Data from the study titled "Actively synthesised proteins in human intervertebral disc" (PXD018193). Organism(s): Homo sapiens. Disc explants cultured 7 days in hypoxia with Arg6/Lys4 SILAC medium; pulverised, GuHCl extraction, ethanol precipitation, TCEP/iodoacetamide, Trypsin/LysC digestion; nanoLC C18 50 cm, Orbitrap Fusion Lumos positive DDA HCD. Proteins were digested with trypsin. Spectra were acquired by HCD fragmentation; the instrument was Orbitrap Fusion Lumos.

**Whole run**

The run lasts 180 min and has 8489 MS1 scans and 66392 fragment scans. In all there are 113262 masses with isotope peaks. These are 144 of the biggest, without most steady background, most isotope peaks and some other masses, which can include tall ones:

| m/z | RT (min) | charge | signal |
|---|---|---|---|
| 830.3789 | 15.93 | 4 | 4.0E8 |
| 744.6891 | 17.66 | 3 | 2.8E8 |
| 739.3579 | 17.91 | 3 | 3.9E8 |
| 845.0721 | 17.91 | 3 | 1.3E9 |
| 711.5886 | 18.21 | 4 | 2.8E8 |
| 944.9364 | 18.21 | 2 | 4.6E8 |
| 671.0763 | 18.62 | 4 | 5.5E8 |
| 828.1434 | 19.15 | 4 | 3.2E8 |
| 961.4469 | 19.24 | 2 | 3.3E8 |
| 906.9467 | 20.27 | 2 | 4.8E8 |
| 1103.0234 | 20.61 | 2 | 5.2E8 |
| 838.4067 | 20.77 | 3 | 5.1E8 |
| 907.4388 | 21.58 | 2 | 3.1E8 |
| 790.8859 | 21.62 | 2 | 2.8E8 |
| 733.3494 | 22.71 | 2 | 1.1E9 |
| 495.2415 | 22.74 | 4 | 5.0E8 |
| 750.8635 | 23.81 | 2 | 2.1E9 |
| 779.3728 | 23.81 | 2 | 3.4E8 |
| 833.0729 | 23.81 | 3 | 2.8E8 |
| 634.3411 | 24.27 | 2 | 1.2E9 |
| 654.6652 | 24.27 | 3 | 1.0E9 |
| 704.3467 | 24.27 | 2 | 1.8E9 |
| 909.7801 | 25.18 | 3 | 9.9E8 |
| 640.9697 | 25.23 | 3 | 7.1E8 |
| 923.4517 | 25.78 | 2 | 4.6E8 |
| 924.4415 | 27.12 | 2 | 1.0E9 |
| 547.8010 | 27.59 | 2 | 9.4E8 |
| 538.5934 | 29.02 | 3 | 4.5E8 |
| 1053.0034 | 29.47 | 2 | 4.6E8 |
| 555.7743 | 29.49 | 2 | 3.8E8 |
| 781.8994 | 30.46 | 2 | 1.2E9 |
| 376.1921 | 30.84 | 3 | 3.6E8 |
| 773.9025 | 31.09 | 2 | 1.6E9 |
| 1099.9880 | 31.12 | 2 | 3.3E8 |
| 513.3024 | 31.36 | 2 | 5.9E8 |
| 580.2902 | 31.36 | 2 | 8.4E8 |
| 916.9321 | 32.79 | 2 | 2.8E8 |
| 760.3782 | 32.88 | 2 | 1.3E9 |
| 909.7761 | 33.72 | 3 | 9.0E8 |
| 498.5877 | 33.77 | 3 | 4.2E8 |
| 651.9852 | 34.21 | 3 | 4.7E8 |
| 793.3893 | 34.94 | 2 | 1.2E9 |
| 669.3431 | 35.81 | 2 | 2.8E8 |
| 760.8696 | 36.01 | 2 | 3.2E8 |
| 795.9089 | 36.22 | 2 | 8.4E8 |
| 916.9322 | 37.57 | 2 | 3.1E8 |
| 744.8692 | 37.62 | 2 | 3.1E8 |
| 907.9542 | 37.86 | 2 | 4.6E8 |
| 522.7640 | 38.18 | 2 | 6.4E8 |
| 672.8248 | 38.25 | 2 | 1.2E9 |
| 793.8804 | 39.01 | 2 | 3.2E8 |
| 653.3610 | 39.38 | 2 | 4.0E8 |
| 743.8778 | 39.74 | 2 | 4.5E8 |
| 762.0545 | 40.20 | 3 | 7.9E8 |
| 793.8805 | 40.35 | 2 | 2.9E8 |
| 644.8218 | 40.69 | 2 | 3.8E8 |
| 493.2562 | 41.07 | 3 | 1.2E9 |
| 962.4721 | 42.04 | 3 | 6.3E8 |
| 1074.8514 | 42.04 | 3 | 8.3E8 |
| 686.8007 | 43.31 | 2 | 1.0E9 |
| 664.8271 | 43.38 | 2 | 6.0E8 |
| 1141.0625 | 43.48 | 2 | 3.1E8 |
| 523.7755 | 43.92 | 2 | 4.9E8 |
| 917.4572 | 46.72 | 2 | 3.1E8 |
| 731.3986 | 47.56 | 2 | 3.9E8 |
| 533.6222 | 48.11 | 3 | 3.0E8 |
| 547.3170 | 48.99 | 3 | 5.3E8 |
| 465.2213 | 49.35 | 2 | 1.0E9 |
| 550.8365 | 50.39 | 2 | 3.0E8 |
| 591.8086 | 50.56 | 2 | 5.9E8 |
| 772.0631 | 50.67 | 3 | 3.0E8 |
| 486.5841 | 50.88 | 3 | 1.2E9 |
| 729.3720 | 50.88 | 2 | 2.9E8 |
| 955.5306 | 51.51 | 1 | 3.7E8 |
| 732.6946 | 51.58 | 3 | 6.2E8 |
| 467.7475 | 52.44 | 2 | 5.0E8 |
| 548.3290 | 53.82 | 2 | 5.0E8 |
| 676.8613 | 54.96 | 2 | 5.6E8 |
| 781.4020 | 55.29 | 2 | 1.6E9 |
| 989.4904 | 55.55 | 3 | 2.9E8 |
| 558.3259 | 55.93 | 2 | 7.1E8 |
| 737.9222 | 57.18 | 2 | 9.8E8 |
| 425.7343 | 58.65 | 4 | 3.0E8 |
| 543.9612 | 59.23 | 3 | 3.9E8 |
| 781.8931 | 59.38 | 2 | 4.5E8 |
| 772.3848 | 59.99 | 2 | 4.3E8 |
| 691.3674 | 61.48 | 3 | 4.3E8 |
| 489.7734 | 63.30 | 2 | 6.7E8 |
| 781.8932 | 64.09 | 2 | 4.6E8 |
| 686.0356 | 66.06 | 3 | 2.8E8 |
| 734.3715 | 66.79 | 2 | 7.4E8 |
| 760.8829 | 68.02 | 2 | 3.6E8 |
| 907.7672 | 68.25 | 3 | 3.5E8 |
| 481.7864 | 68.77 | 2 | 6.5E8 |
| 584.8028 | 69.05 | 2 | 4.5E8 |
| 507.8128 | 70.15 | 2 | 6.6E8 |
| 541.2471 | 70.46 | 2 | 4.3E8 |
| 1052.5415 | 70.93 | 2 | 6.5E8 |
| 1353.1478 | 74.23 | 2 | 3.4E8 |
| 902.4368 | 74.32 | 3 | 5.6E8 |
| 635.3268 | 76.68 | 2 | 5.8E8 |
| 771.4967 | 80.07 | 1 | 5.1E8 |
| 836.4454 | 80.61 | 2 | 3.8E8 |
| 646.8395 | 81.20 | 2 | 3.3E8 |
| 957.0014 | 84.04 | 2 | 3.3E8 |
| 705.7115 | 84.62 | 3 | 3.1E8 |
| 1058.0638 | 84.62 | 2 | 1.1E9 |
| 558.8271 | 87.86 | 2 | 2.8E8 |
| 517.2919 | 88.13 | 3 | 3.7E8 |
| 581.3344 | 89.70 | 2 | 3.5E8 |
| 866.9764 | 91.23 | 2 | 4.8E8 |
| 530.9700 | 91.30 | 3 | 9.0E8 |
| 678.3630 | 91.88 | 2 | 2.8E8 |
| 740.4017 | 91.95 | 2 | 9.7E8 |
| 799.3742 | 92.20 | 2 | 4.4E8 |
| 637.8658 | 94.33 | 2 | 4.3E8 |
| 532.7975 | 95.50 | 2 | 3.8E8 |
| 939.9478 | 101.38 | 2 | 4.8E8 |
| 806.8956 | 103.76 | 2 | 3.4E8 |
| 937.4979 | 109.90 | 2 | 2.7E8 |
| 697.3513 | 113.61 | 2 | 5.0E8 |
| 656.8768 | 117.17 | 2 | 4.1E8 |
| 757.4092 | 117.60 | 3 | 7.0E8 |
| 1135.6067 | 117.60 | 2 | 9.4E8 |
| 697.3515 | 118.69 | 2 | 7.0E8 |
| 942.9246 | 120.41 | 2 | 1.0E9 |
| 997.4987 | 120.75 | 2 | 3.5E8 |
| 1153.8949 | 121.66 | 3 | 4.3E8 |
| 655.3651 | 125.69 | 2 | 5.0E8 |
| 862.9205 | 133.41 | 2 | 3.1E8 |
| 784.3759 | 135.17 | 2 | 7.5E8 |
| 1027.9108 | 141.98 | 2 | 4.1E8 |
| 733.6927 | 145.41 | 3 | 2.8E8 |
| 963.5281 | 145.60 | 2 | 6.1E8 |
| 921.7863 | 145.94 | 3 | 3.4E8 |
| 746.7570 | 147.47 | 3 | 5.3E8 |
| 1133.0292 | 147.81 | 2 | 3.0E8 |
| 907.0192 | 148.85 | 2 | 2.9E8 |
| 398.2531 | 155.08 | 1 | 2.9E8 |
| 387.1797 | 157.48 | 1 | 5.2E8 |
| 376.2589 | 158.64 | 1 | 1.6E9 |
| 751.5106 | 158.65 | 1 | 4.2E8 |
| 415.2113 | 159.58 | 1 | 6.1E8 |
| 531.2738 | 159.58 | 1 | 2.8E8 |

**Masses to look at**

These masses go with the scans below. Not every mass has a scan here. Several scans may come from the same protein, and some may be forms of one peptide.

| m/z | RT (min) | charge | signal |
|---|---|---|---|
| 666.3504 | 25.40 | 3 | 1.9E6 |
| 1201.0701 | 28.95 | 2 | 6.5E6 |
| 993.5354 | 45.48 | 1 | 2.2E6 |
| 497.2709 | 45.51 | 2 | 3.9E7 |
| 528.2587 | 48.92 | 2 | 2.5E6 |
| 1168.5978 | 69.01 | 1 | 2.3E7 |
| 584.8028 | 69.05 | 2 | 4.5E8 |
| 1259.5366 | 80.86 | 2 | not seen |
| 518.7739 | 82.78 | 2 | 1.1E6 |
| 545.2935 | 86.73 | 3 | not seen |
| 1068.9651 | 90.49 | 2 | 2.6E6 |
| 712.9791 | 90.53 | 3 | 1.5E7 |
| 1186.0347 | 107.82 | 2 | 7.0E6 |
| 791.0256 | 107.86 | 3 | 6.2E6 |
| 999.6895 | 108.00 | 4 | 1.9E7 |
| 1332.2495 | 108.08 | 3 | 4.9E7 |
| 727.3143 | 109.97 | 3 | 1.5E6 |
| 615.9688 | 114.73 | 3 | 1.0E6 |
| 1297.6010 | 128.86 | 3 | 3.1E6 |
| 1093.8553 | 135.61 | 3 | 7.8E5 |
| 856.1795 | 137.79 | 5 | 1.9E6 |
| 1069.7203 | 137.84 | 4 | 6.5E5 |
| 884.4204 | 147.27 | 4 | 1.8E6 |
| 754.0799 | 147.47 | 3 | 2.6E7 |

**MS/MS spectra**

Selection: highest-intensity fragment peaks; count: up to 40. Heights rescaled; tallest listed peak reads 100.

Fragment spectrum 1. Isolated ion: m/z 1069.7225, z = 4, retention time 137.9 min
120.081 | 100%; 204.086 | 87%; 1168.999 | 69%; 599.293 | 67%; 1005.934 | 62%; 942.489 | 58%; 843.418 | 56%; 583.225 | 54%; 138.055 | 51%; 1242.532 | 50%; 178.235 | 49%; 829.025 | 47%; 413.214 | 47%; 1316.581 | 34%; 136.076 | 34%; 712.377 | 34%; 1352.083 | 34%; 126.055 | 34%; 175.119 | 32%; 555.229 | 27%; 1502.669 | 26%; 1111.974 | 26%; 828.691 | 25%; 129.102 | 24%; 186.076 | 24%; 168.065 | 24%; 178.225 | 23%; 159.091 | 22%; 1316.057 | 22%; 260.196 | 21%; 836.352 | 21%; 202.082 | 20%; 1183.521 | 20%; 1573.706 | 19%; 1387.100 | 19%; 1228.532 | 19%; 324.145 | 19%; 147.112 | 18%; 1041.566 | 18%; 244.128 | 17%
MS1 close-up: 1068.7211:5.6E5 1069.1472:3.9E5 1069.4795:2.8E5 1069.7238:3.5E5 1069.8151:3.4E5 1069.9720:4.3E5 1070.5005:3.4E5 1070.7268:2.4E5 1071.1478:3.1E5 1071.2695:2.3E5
Proposed sequence: WSDGHPMQFENWRPNQPDNFFAAGEDC[+57.0215]VVMIWHEK via the M+1 peak
Confidence in the match: 90%
Source protein: Aggrecan core protein (ACAN, P16112)
Peak assignments: 120.081 [imm(F)], 129.102 [y1-H2O], 147.112 [y1], 159.091 [imm(W)], 324.145 [int. WH], 413.214 [y3], 555.229 [a5], 583.225 [b5], 599.293 [y4], 712.377 [y5], 828.691 [b20+++], 829.025 [b20+++ isotope], 836.352 [b13++], 843.418 [y6], 942.489 [y7], 1005.934 [b16++], 1111.974 [b18++], 1168.999 [b19++], 1242.532 [b20++], 1316.057 [b21++], 1387.100 [b23++], 1502.669 [y12], 1573.706 [y13]

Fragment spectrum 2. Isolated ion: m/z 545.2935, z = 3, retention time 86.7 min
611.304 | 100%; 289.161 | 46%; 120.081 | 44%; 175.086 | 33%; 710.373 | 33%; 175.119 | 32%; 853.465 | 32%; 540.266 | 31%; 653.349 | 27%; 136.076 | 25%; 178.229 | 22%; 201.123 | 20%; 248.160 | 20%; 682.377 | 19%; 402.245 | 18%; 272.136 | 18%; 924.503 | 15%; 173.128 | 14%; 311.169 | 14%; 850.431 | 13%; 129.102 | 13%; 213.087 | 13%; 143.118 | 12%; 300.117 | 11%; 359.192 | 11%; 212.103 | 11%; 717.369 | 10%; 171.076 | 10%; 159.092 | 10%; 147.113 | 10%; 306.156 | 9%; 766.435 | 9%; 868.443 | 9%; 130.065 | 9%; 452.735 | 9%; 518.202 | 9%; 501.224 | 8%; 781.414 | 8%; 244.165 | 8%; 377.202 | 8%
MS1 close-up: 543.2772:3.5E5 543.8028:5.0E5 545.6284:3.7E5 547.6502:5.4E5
Proposed sequence: [+57.0215]-RPWNVASLIYETK
Confidence in the match: 70%
Other contenders: another sequence or form (prob. 30%)
Source protein: Complement component C9 (C9, P02748), if the peptide is right
Peak assignments: 129.102 [y1-H2O], 136.076 [imm(Y)], 147.113 [y1], 159.092 [imm(W)], 173.128 [int. SL-CO], 201.123 [int. SL], 248.160 [y2], 306.156 [b4++], 359.192 [y3-H2O], 377.202 [y3], 540.266 [y4], 611.304 [b4], 653.349 [y5], 682.377 [a5], 710.373 [b5], 766.435 [y6], 781.414 [b6], 850.431 [b7-H2O], 853.465 [y7], 868.443 [b7], 924.503 [y8]

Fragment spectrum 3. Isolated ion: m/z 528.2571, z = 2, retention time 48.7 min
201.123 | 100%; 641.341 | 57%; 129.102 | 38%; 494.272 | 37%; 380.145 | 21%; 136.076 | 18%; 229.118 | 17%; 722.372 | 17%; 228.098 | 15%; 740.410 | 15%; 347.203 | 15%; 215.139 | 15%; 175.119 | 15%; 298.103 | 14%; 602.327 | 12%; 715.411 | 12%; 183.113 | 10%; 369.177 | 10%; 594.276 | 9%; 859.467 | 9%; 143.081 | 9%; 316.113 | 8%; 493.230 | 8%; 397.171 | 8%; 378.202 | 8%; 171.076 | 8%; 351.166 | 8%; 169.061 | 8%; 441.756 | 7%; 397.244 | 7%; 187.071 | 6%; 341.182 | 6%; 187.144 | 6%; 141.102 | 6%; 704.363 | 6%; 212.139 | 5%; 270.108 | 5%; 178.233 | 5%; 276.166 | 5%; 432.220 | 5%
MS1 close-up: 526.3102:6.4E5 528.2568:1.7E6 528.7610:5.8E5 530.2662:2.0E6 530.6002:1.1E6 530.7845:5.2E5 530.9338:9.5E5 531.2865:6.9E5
Proposed sequence: EGEVFFATR
Confidence in the match: 90%
Source protein: Aggrecan core protein (ACAN, P16112)
Peak assignments: 169.061 [b2-H2O], 175.119 [y1], 187.071 [b2], 276.166 [y2], 298.103 [b3-H2O], 316.113 [b3], 347.203 [y3], 397.171 [b4-H2O], 494.272 [y4], 641.341 [y5], 740.410 [y6]

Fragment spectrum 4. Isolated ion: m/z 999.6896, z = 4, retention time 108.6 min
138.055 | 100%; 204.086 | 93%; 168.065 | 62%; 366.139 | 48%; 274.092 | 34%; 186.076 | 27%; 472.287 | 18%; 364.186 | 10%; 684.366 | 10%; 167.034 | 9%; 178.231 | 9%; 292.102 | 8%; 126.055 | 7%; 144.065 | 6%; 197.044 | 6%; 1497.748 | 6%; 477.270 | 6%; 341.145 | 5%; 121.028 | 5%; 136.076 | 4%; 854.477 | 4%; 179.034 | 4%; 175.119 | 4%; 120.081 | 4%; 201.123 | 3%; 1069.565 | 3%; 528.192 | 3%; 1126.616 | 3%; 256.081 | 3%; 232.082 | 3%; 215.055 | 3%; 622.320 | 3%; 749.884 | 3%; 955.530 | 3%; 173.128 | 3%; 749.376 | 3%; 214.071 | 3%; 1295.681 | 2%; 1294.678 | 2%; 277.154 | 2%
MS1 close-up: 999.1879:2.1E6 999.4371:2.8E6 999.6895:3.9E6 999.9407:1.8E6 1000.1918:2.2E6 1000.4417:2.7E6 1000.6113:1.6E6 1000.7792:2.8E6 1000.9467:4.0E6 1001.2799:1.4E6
Proposed sequence: unassigned

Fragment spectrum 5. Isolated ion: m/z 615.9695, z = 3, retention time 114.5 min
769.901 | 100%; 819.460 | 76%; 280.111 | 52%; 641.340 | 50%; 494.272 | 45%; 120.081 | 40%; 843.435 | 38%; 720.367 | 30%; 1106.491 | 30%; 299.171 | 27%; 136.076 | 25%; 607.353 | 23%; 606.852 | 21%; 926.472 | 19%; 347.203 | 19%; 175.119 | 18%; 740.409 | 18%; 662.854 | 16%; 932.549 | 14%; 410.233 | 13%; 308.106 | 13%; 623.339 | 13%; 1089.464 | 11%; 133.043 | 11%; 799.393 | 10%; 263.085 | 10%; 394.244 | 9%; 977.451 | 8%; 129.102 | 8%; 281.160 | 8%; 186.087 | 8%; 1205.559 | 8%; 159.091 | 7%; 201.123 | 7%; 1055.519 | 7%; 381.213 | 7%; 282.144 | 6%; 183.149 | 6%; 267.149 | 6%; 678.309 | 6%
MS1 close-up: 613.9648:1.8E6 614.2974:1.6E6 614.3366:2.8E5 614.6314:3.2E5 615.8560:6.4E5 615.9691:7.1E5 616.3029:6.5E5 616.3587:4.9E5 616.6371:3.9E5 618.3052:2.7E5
Relative to scan 3, the neutral mass is about 790.39 Da heavier. The peaks in common include that scan's y1, y3, y4, y5 and y6. Shifted by that mass: that scan's b2 to 977.451 (b8 here), b3 to 1106.491 (b9 here).
Proposed sequence: C[+57.0215]FVDRLEGEVFFATR
Confidence in the match: 99%
Source protein: Aggrecan core protein (ACAN, P16112)
Peak assignments: 120.081 [imm(F)], 133.043 [a1], 175.119 [y1], 280.111 [a2], 308.106 [b2], 347.203 [y3], 494.272 [y4], 641.340 [y5], 662.854 [y11++], 678.309 [b5], 720.367 [y12++], 740.409 [y6], 769.901 [y13++], 843.435 [y14++], 926.472 [y8], 977.451 [b8], 1055.519 [y9], 1089.464 [b9-NH3], 1106.491 [b9], 1205.559 [b10]

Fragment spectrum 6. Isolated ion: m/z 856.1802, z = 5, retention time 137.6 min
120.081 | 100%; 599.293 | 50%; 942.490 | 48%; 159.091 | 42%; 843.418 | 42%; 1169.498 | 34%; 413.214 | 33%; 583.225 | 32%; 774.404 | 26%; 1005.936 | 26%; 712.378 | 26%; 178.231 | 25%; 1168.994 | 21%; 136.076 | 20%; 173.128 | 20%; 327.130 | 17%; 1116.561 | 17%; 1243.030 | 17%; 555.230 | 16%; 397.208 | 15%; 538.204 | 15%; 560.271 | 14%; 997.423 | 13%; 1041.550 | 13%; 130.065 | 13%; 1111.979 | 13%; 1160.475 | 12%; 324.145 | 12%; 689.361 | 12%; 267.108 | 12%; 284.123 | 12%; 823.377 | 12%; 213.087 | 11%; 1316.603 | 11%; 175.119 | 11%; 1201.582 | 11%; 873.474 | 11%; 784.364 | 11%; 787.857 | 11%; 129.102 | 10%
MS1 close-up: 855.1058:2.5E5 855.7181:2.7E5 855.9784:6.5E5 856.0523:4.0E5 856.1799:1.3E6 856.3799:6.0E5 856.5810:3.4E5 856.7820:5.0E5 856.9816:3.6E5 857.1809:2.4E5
Proposed sequence: WSDGHPMQFENWRPNQPDNFFAAGEDC[+57.0215]VVMIWHEK via the M+2 peak
Confidence in the match: 90%
Source protein: Aggrecan core protein (ACAN, P16112)
Peak assignments: 120.081 [imm(F)], 129.102 [y1-H2O], 159.091 [imm(W)], 213.087 [int. PD], 267.108 [int. HE], 324.145 [int. WH], 327.130 [int. PDN], 413.214 [y3], 555.230 [a5], 583.225 [b5], 599.293 [y4], 712.378 [y5], 843.418 [y6], 942.490 [y7], 997.423 [b16-NH3++], 1005.936 [b16++], 1041.550 [y8], 1111.979 [b18++], 1160.475 [b19-NH3++], 1168.994 [b19++], 1169.498 [b19++ isotope], 1201.582 [y9], 1316.603 [y10]

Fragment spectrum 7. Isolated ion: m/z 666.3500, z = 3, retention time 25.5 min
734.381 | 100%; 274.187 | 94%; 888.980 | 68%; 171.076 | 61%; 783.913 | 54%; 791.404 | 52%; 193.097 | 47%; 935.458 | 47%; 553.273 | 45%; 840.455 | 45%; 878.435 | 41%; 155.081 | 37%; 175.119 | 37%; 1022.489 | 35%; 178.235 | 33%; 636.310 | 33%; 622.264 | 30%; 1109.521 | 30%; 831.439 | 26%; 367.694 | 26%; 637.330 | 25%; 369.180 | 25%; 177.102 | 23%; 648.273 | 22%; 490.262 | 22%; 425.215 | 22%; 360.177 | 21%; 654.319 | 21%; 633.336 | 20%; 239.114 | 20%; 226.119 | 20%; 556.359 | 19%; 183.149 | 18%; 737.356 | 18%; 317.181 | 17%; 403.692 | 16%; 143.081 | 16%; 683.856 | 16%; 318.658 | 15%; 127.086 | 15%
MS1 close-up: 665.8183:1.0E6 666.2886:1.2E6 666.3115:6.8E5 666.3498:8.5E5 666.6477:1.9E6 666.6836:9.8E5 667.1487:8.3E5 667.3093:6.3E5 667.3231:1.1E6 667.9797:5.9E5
Proposed sequence: unknown

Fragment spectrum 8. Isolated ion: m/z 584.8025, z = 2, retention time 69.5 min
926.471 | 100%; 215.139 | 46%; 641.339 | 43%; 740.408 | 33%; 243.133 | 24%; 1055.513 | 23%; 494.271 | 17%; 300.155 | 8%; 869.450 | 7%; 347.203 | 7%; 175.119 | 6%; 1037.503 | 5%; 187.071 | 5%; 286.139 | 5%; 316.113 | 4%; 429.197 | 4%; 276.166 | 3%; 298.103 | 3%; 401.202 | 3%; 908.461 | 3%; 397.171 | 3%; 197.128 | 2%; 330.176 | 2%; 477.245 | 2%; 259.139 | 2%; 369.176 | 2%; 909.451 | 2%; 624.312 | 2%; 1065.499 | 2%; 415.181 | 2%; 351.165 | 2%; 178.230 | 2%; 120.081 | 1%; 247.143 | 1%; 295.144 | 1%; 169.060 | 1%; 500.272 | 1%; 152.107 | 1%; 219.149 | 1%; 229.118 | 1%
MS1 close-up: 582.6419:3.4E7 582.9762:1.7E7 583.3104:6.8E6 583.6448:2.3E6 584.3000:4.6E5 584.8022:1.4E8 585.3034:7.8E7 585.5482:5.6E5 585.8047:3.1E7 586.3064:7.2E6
Compared with scan 3, the neutral mass is about 113.09 Da heavier. Shared peaks include scan 3's y1, y2, y3, y4, y5 and y6. Shifted by that mass: scan 3's b2 to 300.155 (b3 here), b3 to 429.197 (b4 here).
Proposed sequence: LEGEVFFATR
Confidence in the match: 99%
Source protein: Aggrecan core protein (ACAN, P16112)
Peak assignments: 120.081 [imm(F)], 169.060 [int. EG-H2O], 175.119 [y1], 187.071 [int. EG], 215.139 [a2], 219.149 [int. VF-CO], 229.118 [int. EV], 243.133 [b2], 247.143 [int. VF], 259.139 [y2-NH3], 276.166 [y2], 286.139 [int. GEV], 295.144 [int. FF], 298.103 [int. EGE-H2O], 300.155 [b3], 316.113 [int. EGE], 330.176 [y3-NH3], 347.203 [y3], 401.202 [a4], 415.181 [int. EGEV], 429.197 [b4], 477.245 [y4-NH3], 494.271 [y4], 624.312 [y5-NH3], 641.339 [y5], 740.408 [y6], 869.450 [y7], 908.461 [y8-H2O], 909.451 [y8-NH3], 926.471 [y8], 1037.503 [y9-H2O], 1055.513 [y9]

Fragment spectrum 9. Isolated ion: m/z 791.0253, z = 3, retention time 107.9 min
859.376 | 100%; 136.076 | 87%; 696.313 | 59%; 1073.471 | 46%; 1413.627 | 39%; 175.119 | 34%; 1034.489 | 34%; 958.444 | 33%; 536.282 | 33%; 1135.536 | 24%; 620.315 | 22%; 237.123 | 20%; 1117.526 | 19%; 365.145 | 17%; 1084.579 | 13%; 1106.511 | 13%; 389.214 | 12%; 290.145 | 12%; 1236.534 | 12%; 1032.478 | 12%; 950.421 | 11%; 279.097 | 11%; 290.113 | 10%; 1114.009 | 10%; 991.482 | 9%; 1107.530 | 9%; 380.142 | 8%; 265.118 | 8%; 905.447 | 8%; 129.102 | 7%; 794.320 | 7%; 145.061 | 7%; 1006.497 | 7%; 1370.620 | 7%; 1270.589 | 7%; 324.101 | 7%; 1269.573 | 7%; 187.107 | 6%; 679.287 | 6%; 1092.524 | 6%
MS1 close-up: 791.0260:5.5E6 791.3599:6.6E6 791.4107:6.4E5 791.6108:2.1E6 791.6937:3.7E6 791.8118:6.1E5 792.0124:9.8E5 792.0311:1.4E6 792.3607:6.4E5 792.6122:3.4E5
Proposed sequence: [+43.0058]-TYGVRPSTETYDVYC[+57.0215]FVDR
Confidence in the match: 90%
Source protein: Aggrecan core protein (ACAN, P16112)
Peak assignments: 136.076 [imm(Y)], 145.061 [b1], 175.119 [y1], 237.123 [int. TY-CO], 265.118 [int. TY], 279.097 [int. YD], 290.113 [b2-H2O], 290.145 [y2], 324.101 [int. YC[+57.0215]], 365.145 [b3], 380.142 [int. TYD], 389.214 [y3], 536.282 [y4], 620.315 [b5], 679.287 [y5-NH3], 696.313 [y5], 859.376 [y6], 905.447 [b8], 958.444 [y7], 1006.497 [a9], 1032.478 [y17++], 1034.489 [b9], 1073.471 [y8], 1114.009 [y18++], 1117.526 [b10-H2O], 1135.536 [b10], 1236.534 [y9], 1413.627 [b12]

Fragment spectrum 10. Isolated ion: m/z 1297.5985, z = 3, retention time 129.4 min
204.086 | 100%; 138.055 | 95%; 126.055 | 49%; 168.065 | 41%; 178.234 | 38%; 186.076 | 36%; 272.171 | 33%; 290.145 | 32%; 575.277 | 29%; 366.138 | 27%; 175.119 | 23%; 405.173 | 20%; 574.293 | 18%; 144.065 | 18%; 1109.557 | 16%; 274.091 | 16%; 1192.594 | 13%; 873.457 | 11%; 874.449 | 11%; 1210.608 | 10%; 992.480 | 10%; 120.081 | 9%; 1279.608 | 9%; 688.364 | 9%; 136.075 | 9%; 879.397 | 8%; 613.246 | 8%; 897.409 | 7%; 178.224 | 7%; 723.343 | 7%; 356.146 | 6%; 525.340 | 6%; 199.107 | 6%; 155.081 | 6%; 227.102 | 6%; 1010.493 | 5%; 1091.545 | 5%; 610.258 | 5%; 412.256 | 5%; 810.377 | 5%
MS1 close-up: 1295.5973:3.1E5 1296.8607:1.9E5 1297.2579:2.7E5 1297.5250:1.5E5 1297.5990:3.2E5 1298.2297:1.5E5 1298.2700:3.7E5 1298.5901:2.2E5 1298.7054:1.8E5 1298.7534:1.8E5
Proposed sequence: EQQSHLSSIVTPEEQEFVNNNAQDYQWIGLN[+0.9840]DR via the M+1 peak
Confidence in the match: 75%
Other contenders: another sequence or form (prob. 25%)
Source protein: Aggrecan core protein (ACAN, P16112), if the peptide is right
Peak assignments: 120.081 [imm(F)], 136.075 [imm(Y)], 175.119 [y1], 290.145 [y2], 356.146 [int. PEE], 405.173 [y3], 575.277 [y5], 610.258 [b5], 613.246 [int. PEEQE], 688.364 [y6], 723.343 [b6], 810.377 [b7], 874.449 [y7], 879.397 [b8-H2O], 897.409 [b8], 992.480 [b9-H2O], 1010.493 [b9], 1091.545 [b10-H2O], 1109.557 [b10], 1192.594 [b11-H2O], 1210.608 [b11]

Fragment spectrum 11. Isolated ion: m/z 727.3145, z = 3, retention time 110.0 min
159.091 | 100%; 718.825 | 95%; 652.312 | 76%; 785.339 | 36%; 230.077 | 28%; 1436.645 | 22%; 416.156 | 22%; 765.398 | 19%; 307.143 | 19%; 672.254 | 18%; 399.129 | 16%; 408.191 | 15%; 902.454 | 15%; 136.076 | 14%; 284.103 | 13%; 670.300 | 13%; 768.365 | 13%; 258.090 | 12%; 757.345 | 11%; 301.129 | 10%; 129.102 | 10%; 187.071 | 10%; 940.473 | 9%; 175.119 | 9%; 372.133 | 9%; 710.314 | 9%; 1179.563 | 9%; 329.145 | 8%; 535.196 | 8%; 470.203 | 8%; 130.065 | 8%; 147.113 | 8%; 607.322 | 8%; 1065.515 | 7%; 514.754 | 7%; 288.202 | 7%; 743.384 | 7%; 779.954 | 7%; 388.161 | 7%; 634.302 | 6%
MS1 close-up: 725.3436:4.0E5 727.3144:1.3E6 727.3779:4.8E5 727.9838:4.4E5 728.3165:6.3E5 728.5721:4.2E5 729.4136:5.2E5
Proposed sequence: [+43.0058]-GEWNDVPC[+57.0215]NYHLPFTC[+57.0215]K
Confidence in the match: 85%
Other contenders: another sequence or form (prob. 15%)
Source protein: Aggrecan core protein (ACAN, P16112)
Peak assignments: 129.102 [y1-H2O], 136.076 [imm(Y)], 147.113 [y1], 159.091 [imm(W)], 230.077 [b2], 258.090 [int. PC[+57.0215]], 301.129 [int. WN], 307.143 [y2], 329.145 [int. NDV], 372.133 [int. PC[+57.0215]N], 388.161 [a3], 408.191 [y3], 416.156 [b3], 535.196 [int. PC[+57.0215]NY], 634.302 [y5-H2O], 652.312 [y5], 670.300 [y10++], 672.254 [int. PC[+57.0215]NYH], 710.314 [y11-NH3++], 718.825 [y11++], 765.398 [y6], 768.365 [y12++], 785.339 [int. PC[+57.0215]NYHL], 902.454 [y7], 1065.515 [y8], 1179.563 [y9], 1436.645 [y11]

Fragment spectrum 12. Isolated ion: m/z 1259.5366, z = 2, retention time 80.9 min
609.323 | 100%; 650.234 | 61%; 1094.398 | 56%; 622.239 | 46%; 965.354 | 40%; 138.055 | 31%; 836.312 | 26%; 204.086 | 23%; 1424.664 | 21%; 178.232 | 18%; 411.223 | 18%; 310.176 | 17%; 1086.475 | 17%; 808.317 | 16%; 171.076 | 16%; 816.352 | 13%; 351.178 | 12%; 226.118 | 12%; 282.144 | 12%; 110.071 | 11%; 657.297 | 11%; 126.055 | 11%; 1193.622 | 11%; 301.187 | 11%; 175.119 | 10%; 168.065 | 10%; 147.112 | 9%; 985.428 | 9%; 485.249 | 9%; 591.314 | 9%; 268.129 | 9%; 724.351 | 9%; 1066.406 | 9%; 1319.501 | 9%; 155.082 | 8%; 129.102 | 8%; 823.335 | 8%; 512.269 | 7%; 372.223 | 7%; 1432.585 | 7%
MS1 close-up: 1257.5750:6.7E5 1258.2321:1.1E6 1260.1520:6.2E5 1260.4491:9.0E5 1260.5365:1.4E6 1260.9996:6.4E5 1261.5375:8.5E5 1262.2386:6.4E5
Proposed sequence: C[+57.0215]Q[-17.0265]PSGHWEEPQITC[+57.0215]TDPTTYK
Confidence in the match: 70%
Other contenders: another sequence or form (prob. 30%)
Source protein: Aggrecan core protein (ACAN, P16112), if the peptide is right
Peak assignments: 110.071 [imm(H)], 129.102 [y1-H2O], 147.112 [y1], 226.118 [int. PQ], 310.176 [y2], 411.223 [y3], 512.269 [y4], 591.314 [y5-H2O], 609.323 [y5], 622.239 [a6], 650.234 [b6], 724.351 [y6], 808.317 [a7], 836.312 [b7], 965.354 [b8], 985.428 [y8], 1066.406 [a9], 1086.475 [y9], 1094.398 [b9], 1319.501 [b11], 1424.664 [y12], 1432.585 [b12]

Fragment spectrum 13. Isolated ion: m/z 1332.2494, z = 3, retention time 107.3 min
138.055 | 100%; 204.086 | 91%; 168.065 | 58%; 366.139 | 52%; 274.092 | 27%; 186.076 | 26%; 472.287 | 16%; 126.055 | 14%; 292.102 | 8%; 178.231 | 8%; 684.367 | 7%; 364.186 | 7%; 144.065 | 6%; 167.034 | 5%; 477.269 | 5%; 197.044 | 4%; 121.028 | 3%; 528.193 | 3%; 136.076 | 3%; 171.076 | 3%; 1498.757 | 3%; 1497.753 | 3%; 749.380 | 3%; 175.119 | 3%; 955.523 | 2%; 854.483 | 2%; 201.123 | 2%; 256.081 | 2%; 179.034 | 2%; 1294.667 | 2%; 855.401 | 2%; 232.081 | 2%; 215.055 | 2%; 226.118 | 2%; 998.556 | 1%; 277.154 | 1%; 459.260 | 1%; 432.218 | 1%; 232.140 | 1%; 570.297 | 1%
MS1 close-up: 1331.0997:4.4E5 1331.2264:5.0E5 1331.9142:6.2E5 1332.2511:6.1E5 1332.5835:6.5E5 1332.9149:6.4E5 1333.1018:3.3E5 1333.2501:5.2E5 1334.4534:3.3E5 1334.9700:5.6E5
Proposed sequence: unassigned

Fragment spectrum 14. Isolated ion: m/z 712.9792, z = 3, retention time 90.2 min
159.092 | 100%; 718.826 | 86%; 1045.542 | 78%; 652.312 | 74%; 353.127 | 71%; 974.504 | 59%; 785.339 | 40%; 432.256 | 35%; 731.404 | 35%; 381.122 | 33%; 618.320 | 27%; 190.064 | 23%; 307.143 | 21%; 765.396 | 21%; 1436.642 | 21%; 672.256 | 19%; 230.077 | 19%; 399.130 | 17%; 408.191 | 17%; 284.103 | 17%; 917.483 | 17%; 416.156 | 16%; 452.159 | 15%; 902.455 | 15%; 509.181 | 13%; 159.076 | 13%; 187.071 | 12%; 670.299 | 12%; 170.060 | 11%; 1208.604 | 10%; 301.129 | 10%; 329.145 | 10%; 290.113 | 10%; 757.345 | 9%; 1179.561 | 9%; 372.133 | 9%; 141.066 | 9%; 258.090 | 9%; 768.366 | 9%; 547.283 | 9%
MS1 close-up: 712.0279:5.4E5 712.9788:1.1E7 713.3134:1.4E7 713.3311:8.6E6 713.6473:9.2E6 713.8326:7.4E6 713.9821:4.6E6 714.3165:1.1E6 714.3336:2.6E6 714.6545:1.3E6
Compared with scan 11, the neutral mass is about 43.01 Da lighter. The peaks in common include scan 11's y5, y6, y7, y9, y10++, y11, y11++ and y12++. Moved by the same mass: that scan's b2 to 187.071.
Proposed sequence: GEWNDVPC[+57.0215]NYHLPFTC[+57.0215]K
Confidence in the match: 99%
Source protein: Aggrecan core protein (ACAN, P16112)
Peak assignments: 159.076 [a2], 159.092 [imm(W)], 187.071 [b2], 230.077 [int. ND], 258.090 [int. PC[+57.0215]], 290.113 [y2-NH3], 301.129 [int. WN], 307.143 [y2], 329.145 [int. NDV], 372.133 [int. PC[+57.0215]N], 408.191 [y3], 416.156 [int. WND], 652.312 [y5], 670.299 [y10++], 672.256 [int. PC[+57.0215]NYH], 718.826 [y11++], 765.396 [y6], 768.366 [y12++], 785.339 [int. PC[+57.0215]NYHL], 902.455 [y7], 1179.561 [y9], 1436.642 [y11]

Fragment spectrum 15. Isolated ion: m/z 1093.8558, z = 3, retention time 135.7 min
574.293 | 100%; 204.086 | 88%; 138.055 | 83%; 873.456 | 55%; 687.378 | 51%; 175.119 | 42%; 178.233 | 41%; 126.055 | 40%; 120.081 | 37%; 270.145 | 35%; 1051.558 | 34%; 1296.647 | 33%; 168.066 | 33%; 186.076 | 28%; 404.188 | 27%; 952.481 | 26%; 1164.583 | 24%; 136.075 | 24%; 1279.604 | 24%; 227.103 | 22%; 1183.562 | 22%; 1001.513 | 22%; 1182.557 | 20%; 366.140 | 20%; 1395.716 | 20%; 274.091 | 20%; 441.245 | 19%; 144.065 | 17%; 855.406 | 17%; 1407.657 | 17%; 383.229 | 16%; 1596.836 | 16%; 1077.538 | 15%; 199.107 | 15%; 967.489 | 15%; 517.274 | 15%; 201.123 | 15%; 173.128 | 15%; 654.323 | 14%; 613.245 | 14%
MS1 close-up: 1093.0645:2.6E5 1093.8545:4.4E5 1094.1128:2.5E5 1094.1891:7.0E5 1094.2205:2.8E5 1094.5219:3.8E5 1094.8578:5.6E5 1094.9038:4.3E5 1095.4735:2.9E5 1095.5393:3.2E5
Proposed sequence: LSSIVTPEEQEFVNNNAQDYQWIGLNDR
Confidence in the match: 90%
Source protein: Aggrecan core protein (ACAN, P16112)
Peak assignments: 120.081 [imm(F)], 136.075 [imm(Y)], 173.128 [a2], 175.119 [y1], 199.107 [int. TP], 201.123 [b2], 227.103 [int. PE], 270.145 [b3-H2O], 383.229 [b4-H2O], 404.188 [y3], 517.274 [y4], 574.293 [y5], 613.245 [int. PEEQE], 687.378 [y6], 873.456 [y7], 1001.513 [y8], 1164.583 [y9], 1279.604 [y10], 1407.657 [y11]

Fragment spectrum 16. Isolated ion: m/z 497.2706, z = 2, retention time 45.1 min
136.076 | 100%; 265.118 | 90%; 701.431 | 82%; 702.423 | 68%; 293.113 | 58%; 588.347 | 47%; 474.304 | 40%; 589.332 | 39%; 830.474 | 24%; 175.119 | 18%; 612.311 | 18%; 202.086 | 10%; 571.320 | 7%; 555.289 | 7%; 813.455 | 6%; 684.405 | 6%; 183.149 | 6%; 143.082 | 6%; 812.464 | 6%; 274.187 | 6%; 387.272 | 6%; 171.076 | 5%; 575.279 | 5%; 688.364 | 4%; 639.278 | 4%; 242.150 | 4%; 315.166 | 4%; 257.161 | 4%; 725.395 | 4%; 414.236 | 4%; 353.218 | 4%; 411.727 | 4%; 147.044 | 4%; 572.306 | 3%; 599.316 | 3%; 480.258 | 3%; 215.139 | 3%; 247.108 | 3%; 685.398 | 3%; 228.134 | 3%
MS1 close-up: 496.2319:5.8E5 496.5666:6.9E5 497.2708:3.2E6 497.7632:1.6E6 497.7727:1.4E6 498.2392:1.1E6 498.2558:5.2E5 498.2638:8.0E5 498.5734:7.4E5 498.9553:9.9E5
Proposed sequence: YEINSLVR
Confidence in the match: 99%
Source protein: Aggrecan core protein (ACAN, P16112)
Peak assignments: 136.076 [imm(Y)], 175.119 [y1], 228.134 [int. IN], 257.161 [y2-NH3], 265.118 [a2], 274.187 [y2], 293.113 [b2], 315.166 [int. INS], 387.272 [y3], 414.236 [int. NSLV], 474.304 [y4], 571.320 [y5-NH3], 588.347 [y5], 684.405 [y6-NH3], 701.431 [y6], 812.464 [y7-H2O], 830.474 [y7]

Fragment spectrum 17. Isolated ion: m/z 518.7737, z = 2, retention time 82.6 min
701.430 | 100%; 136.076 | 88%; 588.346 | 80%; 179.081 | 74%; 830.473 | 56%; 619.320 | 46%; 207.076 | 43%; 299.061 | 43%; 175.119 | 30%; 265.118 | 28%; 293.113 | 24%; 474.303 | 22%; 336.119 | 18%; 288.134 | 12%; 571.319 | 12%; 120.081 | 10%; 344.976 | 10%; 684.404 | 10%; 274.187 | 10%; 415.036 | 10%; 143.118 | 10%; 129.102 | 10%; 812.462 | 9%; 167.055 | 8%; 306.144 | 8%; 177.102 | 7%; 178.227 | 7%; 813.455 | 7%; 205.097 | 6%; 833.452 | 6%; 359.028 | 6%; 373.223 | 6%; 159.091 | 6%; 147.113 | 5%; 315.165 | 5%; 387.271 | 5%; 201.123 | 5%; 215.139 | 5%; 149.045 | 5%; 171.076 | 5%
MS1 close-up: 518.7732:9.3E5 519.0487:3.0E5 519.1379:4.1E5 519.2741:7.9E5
Compared with scan 16, this peptide measures about 43.01 Da heavier. The peaks in common include that scan's y1, y2, y3, y4, y5, y6 and y7. Moved by the same mass: scan 16's b2 to 336.119.
Proposed sequence: [+43.0058]-YEINSLVR
Confidence in the match: 90%
Source protein: Aggrecan core protein (ACAN, P16112)
Peak assignments: 136.076 [imm(Y)], 175.119 [y1], 179.081 [a1], 201.123 [int. SL], 207.076 [b1], 274.187 [y2], 315.165 [int. INS], 336.119 [b2], 387.271 [y3], 474.303 [y4], 571.319 [y5-NH3], 588.346 [y5], 684.404 [y6-NH3], 701.430 [y6], 812.462 [y7-H2O], 830.473 [y7]

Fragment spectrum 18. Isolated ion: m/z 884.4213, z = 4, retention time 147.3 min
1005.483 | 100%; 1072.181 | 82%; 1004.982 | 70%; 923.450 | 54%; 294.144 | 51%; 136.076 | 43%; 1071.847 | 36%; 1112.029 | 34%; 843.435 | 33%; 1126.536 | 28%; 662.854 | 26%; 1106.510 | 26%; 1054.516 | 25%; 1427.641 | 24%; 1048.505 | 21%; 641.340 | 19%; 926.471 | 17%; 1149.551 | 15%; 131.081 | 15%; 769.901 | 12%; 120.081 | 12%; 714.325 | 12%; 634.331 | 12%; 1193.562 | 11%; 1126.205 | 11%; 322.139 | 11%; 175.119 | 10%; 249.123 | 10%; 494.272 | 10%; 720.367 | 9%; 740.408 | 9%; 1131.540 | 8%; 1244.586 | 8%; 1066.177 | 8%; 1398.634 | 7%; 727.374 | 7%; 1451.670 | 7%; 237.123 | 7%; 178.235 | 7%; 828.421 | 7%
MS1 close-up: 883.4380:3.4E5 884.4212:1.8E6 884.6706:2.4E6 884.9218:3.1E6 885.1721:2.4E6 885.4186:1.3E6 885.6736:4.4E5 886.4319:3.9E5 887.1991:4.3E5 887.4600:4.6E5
Compared with scan 5, this peptide measures about 1688.77 Da heavier. The peaks in common include scan 5's y4, y5, y6, y8, y11++, y12++, y13++ and y14++.
Proposed sequence: [+57.0215]-TYGVRPSTETYDVYC[+57.0215]FVDRLEGEVFFATR
Confidence in the match: 75%
Other contenders: another sequence or form (prob. 25%)
Source protein: Aggrecan core protein (ACAN, P16112), if the peptide is right
Peak assignments: 120.081 [imm(F)], 131.081 [a1], 136.076 [imm(Y)], 175.119 [y1], 294.144 [a2], 322.139 [b2], 494.272 [y4], 634.331 [b5], 641.340 [y5], 662.854 [y11++], 714.325 [b12++], 720.367 [y12++], 740.408 [y6], 769.901 [y13++], 843.435 [y14++], 923.450 [y15++], 926.471 [y8], 1004.982 [y16++], 1005.483 [y16++ isotope], 1048.505 [b9], 1054.516 [y17++], 1071.847 [y27+++], 1072.181 [y27+++ isotope], 1112.029 [y18++], 1126.205 [y28+++], 1126.536 [y28+++ isotope], 1131.540 [b10-H2O], 1149.551 [b10], 1193.562 [y19++], 1427.641 [b12]

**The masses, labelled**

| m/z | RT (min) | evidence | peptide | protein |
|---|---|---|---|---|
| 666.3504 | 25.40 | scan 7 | unknown | - |
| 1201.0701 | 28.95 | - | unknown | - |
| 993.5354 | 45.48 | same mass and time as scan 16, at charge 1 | YEINSLVR | ACAN |
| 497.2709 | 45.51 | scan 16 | YEINSLVR | ACAN |
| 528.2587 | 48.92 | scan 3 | EGEVFFATR | ACAN |
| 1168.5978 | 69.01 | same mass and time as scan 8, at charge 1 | LEGEVFFATR | ACAN |
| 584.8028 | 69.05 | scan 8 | LEGEVFFATR | ACAN |
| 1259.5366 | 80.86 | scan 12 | C[+57.0215]Q[-17.0265]PSGHWEEPQITC[+57.0215]TDPTTYK (uncertain) | ACAN, if the peptide is right |
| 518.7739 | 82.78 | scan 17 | [+43.0058]-YEINSLVR | ACAN |
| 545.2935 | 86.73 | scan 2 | [+57.0215]-RPWNVASLIYETK (uncertain) | C9, if the peptide is right |
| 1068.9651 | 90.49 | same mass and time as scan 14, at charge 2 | GEWNDVPC[+57.0215]NYHLPFTC[+57.0215]K | ACAN |
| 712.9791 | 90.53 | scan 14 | GEWNDVPC[+57.0215]NYHLPFTC[+57.0215]K | ACAN |
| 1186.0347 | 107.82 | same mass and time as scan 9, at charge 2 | [+43.0058]-TYGVRPSTETYDVYC[+57.0215]FVDR | ACAN |
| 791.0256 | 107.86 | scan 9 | [+43.0058]-TYGVRPSTETYDVYC[+57.0215]FVDR | ACAN |
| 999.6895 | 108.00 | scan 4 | unknown | - |
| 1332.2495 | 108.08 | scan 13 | unknown | - |
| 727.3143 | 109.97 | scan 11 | [+43.0058]-GEWNDVPC[+57.0215]NYHLPFTC[+57.0215]K | ACAN |
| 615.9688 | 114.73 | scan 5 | C[+57.0215]FVDRLEGEVFFATR | ACAN |
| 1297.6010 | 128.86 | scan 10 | EQQSHLSSIVTPEEQEFVNNNAQDYQWIGLN[+0.9840]DR via the M+1 peak (uncertain) | ACAN, if the peptide is right |
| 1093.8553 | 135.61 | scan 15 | LSSIVTPEEQEFVNNNAQDYQWIGLNDR | ACAN |
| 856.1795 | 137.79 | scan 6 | WSDGHPMQFENWRPNQPDNFFAAGEDC[+57.0215]VVMIWHEK via the M+2 peak | ACAN |
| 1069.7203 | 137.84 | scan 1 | WSDGHPMQFENWRPNQPDNFFAAGEDC[+57.0215]VVMIWHEK via the M+1 peak | ACAN |
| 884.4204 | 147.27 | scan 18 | [+57.0215]-TYGVRPSTETYDVYC[+57.0215]FVDRLEGEVFFATR (uncertain) | ACAN, if the peptide is right |
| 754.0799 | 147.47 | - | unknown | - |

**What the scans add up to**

- Scans 1, 3, 5, 6, 8, 9, 11, 14, 15, 16 and 17: 8 peptides of Aggrecan core protein (ACAN, P16112). These scans cover residues 557-585, 2355-2382, 2390-2441 and 2466-2473 of its 2530 residues. Scans 10, 12 and 18 may belong here too.